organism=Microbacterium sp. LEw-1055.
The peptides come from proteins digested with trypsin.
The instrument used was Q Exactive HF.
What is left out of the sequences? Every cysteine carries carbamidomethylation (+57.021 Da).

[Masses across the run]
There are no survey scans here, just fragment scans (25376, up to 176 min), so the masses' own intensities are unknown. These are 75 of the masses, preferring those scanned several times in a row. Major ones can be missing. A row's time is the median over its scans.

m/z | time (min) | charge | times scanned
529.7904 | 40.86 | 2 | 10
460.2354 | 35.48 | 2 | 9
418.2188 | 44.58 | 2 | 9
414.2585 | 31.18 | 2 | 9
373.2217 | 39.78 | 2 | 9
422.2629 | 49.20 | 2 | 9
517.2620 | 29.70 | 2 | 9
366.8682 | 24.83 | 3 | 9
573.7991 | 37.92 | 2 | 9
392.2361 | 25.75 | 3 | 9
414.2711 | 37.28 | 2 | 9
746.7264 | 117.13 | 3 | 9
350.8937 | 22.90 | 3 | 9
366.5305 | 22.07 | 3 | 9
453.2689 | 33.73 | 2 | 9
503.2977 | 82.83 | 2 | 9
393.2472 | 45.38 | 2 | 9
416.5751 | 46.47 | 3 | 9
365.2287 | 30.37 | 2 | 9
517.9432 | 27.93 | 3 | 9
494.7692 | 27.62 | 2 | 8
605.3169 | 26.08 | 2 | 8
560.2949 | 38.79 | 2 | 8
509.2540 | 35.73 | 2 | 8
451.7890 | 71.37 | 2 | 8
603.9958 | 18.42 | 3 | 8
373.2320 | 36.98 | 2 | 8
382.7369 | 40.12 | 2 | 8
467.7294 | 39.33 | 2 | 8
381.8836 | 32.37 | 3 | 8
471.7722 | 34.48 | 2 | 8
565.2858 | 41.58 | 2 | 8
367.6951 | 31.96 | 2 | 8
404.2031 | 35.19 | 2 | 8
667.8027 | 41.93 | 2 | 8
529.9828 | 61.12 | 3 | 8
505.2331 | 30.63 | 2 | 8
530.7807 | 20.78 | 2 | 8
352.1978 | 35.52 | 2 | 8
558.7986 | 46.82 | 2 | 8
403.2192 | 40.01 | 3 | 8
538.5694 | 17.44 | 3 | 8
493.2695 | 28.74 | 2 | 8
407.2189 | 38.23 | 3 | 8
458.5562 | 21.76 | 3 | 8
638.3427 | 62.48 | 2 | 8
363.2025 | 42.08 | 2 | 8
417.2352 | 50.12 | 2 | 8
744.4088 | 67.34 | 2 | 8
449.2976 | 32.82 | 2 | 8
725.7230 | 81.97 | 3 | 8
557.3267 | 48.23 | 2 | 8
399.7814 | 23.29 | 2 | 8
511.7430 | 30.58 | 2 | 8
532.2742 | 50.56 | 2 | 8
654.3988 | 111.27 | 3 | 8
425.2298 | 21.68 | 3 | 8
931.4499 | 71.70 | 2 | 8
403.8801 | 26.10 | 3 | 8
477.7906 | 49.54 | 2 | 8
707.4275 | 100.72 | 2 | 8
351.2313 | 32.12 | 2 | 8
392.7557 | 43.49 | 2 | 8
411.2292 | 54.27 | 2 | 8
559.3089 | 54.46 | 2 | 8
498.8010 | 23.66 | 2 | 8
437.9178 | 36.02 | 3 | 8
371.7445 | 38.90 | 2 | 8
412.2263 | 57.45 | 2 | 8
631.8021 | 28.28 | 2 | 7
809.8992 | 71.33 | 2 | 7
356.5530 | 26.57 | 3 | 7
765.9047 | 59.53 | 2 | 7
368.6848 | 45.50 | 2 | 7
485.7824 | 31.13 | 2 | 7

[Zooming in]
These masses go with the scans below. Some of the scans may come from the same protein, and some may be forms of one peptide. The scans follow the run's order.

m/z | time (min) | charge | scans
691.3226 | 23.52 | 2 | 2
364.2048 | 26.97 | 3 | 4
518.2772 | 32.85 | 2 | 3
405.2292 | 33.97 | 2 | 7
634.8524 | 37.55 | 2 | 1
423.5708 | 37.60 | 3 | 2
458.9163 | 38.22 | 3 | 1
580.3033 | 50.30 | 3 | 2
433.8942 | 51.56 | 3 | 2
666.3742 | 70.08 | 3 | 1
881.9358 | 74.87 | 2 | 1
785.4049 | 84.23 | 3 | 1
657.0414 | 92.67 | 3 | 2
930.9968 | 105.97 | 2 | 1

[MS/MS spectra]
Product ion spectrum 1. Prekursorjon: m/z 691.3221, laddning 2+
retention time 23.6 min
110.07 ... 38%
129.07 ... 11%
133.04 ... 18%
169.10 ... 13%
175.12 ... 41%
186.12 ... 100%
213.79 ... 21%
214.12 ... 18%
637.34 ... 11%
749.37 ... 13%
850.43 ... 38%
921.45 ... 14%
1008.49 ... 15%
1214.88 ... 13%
Fragment assignments: 133.04 = immonium C(cam), 175.12 = y1, 186.12 = a2, 214.12 = b2, 749.37 = y7, 850.43 = y8, 921.45 = y9, 1008.49 = y10
Peptide candidates:
1. NVCSATGSTSIQ(deam)R | strong, 95%

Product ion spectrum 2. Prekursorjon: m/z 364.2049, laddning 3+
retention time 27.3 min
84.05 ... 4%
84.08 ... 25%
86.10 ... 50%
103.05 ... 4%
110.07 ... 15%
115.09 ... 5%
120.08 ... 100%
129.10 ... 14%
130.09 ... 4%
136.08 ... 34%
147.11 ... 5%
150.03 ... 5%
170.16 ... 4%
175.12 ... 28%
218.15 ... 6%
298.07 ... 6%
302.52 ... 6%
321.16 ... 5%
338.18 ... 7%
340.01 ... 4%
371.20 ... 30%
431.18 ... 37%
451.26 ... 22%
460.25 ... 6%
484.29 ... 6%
Fragment assignments: 84.05 = immonium Q-NH3, 84.08 = immonium K-NH3, 86.10 = immonium L/I, 120.08 = b2-NH3(2+), 129.10 = y1-H2O, 130.09 = y1-NH3, 147.11 = y1, 218.15 = y2, 371.20 = b3, 460.25 = y4, 484.29 = b4
Peptide candidates:
1. VRDLFNQAK | very strong, 99%
From: ATP-dependent zinc metalloprotease FtsH (ftsH, A0A147EZ63, Microbacterium testaceum)

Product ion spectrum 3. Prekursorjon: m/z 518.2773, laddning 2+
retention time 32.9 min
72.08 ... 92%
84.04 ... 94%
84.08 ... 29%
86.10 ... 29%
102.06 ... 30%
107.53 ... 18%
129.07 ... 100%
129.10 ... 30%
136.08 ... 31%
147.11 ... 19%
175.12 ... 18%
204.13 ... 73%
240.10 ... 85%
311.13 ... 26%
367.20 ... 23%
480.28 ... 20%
Fragment assignments: 72.08 = immonium V, 84.04 = immonium E-H2O, 84.08 = immonium K-NH3, 86.10 = immonium L/I, 102.06 = a1, 129.10 = y1-H2O, 136.08 = immonium Y, 147.11 = y1, 204.13 = y2, 240.10 = b2-H2O, 311.13 = b3-H2O, 367.20 = y3, 480.28 = y4
Peptide candidates:
1. EQAVQLYGK | strong, 90%

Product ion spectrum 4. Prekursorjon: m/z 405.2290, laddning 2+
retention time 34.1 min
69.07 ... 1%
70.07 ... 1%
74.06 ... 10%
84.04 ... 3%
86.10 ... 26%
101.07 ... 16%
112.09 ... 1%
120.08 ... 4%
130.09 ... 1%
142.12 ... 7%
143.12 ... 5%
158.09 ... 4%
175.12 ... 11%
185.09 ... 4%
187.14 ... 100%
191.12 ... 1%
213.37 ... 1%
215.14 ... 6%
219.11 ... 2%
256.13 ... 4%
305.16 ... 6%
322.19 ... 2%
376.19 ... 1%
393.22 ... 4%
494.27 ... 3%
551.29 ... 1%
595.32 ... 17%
Fragment assignments: 74.06 = a1, 86.10 = immonium L/I, 112.09 = immonium R-NH3, 120.08 = immonium F, 158.09 = y1-NH3, 175.12 = y1, 187.14 = a2, 191.12 = int(AF-CO), 215.14 = b2, 219.11 = int(AF), 305.16 = y2-NH3, 322.19 = y2, 376.19 = y3-NH3, 393.22 = y3, 494.27 = y4, 595.32 = y5
Peptide candidates:
1. TITTAFR | very strong, 99%

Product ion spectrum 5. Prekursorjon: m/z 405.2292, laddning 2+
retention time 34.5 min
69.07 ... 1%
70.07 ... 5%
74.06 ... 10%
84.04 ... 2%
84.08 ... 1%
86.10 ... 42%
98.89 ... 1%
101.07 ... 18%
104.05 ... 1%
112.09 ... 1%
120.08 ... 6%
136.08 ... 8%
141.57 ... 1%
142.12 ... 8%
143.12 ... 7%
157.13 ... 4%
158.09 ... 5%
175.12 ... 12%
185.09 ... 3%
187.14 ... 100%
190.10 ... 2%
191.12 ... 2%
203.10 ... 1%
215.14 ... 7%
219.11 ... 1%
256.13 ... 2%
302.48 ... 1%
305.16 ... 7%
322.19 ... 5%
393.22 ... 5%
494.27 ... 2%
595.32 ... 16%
The same precursor as scan 4 and at about the same time. Recurring here: scan 4's b2, y1, y2, y3, y4 and y5.
Fragment assignments: 74.06 = a1, 86.10 = immonium L/I, 112.09 = immonium R-NH3, 120.08 = immonium F, 158.09 = y1-NH3, 175.12 = y1, 185.09 = int(TT-H2O), 187.14 = a2, 191.12 = int(AF-CO), 203.10 = int(TT), 215.14 = b2, 219.11 = int(AF), 305.16 = y2-NH3, 322.19 = y2, 393.22 = y3, 494.27 = y4, 595.32 = y5
Peptide candidates:
1. TITTAFR | very strong, 99%

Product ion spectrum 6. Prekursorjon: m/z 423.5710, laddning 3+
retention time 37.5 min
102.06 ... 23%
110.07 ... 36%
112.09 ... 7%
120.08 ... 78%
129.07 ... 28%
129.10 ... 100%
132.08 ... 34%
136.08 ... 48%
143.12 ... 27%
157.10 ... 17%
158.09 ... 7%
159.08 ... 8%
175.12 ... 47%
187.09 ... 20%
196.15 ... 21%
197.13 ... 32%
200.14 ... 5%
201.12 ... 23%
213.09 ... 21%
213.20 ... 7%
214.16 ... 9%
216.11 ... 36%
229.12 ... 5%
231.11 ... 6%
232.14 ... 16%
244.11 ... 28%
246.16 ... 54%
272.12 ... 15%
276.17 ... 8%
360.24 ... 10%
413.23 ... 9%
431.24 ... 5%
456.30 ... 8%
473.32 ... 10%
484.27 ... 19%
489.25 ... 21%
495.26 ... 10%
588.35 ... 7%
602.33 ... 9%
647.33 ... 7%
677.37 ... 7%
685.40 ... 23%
Fragment assignments: 112.09 = immonium R-NH3, 158.09 = y1-NH3, 175.12 = y1, 214.16 = a2, 232.14 = y2, 360.24 = y3, 456.30 = y4-NH3, 473.32 = y4, 588.35 = y5, 685.40 = y6
Peptide candidates:
1. QIGVDAPDLKGR | very strong, 99%
From: ATP-dependent zinc metalloprotease FtsH (ftsH, A0A147EZ63, Microbacterium testaceum)

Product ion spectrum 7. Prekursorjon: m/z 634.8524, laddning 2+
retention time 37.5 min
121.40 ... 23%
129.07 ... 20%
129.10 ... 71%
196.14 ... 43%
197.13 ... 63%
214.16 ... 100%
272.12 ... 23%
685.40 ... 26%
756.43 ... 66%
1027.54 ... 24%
Fragment assignments: 214.16 = a2, 272.12 = int(GVD), 685.40 = y6, 756.43 = y7, 1027.54 = y10
Peptide candidates:
1. QIGVDAPDLKGR | strong, 90%
From: ATP-dependent zinc metalloprotease FtsH (ftsH, A0A147EZ63, Microbacterium testaceum)

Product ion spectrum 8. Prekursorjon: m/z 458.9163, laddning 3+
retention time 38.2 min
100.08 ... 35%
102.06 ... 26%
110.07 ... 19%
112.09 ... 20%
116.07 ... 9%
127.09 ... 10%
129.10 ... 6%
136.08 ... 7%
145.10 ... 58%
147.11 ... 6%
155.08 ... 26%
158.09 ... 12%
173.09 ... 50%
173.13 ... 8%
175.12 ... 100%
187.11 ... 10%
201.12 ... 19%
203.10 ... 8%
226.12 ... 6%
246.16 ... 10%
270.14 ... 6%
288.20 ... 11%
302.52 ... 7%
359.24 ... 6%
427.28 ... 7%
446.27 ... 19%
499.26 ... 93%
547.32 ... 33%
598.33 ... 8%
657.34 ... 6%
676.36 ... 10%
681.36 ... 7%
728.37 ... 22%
Fragment assignments: 102.06 = immonium E, 112.09 = immonium R-NH3, 158.09 = y1-NH3, 173.13 = int(VT-CO), 175.12 = y1, 201.12 = int(VT), 246.16 = y2, 359.24 = y3, 446.27 = y4, 499.26 = b5, 547.32 = y5, 598.33 = b6, 676.36 = y6, 681.36 = b7-H2O
Peptide candidates:
1. RGIGDVTETSIAR | very strong, 99%

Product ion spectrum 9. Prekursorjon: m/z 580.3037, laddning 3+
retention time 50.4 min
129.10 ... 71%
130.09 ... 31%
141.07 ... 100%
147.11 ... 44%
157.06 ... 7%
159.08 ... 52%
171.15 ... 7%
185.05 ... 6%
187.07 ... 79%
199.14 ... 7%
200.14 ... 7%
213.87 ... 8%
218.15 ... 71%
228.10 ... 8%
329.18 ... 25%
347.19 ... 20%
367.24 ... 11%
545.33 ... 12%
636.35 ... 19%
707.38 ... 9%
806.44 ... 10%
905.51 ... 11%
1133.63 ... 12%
Fragment assignments: 129.10 = y1-H2O, 130.09 = y1-NH3, 147.11 = y1, 159.08 = a2, 171.15 = int(VV-CO), 187.07 = b2, 199.14 = int(VV), 200.14 = y2-H2O, 218.15 = y2, 329.18 = y3-H2O, 347.19 = y3, 367.24 = int(PLR), 545.33 = y5, 636.35 = int(PLRPGD)
Peptide candidates:
1. ADSDPLRPGDAVVVEAK | strong, 90%

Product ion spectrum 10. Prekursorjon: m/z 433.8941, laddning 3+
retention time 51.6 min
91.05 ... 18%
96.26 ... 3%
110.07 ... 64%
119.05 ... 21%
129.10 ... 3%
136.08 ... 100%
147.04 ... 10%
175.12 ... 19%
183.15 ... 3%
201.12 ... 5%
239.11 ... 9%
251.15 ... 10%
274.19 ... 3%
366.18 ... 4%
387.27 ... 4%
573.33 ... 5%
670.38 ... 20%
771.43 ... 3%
Fragment assignments: 110.07 = immonium H, 136.08 = immonium Y, 175.12 = y1, 239.11 = int(HT), 251.15 = int(LH), 274.19 = y2, 366.18 = int(DLH), 387.27 = y3, 573.33 = y5, 670.38 = y6, 771.43 = y7
Peptide candidates:
1. YDLHTPGELVR | very strong, 99%

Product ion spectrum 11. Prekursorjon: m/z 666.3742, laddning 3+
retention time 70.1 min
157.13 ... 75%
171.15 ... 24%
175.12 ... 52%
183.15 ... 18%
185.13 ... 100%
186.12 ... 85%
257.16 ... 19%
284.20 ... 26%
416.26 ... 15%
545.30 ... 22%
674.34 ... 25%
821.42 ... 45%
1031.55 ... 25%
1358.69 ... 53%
Fragment assignments: 157.13 = a2, 175.12 = y1, 185.13 = b2, 186.12 = int(GK), 257.16 = int(AGK), 284.20 = b3, 416.26 = y4, 545.30 = y5, 674.34 = y6, 821.42 = y7, 1031.55 = y9, 1358.69 = y12
Peptide candidates:
1. LAVVAGKPETPIFEEAVAR | very strong, 99%

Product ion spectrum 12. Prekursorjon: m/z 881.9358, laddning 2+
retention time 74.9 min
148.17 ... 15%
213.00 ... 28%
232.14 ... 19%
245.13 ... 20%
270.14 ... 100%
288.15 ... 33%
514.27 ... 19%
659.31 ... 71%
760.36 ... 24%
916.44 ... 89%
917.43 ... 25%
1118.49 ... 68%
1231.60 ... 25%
Fragment assignments: 232.14 = y2, 245.13 = int(LM), 270.14 = b3-H2O, 288.15 = b3, 514.27 = b5-H2O, 659.31 = y6, 760.36 = y7, 916.44 = y9, 1118.49 = y11, 1231.60 = y12
Peptide candidates:
1. SSLMLLSDGVTPSNEGR | strong, 90%

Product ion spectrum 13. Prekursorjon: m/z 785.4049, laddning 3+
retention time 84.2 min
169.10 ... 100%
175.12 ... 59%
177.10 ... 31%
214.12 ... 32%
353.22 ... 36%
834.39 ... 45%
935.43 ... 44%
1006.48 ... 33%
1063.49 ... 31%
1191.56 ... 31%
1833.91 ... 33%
Fragment assignments: 169.10 = int(PA), 175.12 = y1, 353.22 = int(AAIP), 834.39 = y7, 935.43 = y8, 1006.48 = y9, 1063.49 = y10, 1191.56 = y12
Peptide candidates:
1. GDVAAAAAAIPAIAGAGATTQDDVTR | weak, 60%

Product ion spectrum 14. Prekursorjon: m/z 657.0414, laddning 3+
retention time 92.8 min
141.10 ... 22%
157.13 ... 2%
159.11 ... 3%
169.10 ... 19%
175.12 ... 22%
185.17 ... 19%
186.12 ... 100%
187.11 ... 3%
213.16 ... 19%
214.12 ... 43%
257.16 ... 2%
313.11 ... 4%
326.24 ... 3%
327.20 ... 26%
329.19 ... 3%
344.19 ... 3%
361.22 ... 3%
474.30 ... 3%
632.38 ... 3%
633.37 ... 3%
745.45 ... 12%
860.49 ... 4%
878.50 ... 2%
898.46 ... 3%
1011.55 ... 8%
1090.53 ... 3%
Fragment assignments: 159.11 = int(SV-CO), 169.10 = int(SV-H2O), 175.12 = y1, 185.17 = int(VL-CO), 186.12 = a2, 187.11 = int(SV), 213.16 = int(VL), 214.12 = b2, 257.16 = y2-NH3, 326.24 = int(LVI), 327.20 = b3, 344.19 = y3-NH3, 361.22 = y3, 474.30 = y4, 632.38 = y6, 745.45 = y7, 860.49 = y8, 878.50 = y16(2+), 1090.53 = y10
Peptide candidates:
1. NVLVIIARDDDLSALSVR | very strong, 99%

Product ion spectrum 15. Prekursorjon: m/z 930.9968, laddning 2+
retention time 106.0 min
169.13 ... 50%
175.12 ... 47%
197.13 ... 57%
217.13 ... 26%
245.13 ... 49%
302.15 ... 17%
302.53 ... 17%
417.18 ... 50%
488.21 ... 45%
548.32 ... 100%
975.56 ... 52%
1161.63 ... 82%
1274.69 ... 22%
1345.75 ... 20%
Fragment assignments: 169.13 = a2, 175.12 = y1, 197.13 = b2, 217.13 = int(PF-CO), 245.13 = int(PF), 302.15 = int(PFG), 417.18 = int(PFGD), 488.21 = int(PFGDA), 548.32 = y4, 975.56 = y8, 1161.63 = y10, 1274.69 = y11, 1345.75 = y12
Peptide candidates:
1. VPFGDALGELNTVPLYR | strong, 90%

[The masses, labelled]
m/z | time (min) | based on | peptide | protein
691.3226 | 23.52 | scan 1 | NVCSATGSTSIQ(deam)R | -
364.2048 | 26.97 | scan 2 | VRDLFNQAK | ftsH
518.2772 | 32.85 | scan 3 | EQAVQLYGK | -
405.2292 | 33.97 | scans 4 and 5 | TITTAFR | -
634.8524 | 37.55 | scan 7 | QIGVDAPDLKGR | ftsH
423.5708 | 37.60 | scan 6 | QIGVDAPDLKGR | ftsH
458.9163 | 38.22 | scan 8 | RGIGDVTETSIAR | -
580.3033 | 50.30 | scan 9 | ADSDPLRPGDAVVVEAK | -
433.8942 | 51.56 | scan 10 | YDLHTPGELVR | -
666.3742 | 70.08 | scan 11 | LAVVAGKPETPIFEEAVAR | -
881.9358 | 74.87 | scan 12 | SSLMLLSDGVTPSNEGR | -
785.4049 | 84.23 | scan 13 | GDVAAAAAAIPAIAGAGATTQDDVTR (uncertain) | -
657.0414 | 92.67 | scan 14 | NVLVIIARDDDLSALSVR | -
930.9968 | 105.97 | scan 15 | VPFGDALGELNTVPLYR | -

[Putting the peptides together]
- Scans 2, 6 and 7: 2 peptides of ATP-dependent zinc metalloprotease FtsH (ftsH, A0A147EZ63, Microbacterium testaceum). These scans cover residues 245-253 and 328-339 of its 667 residues.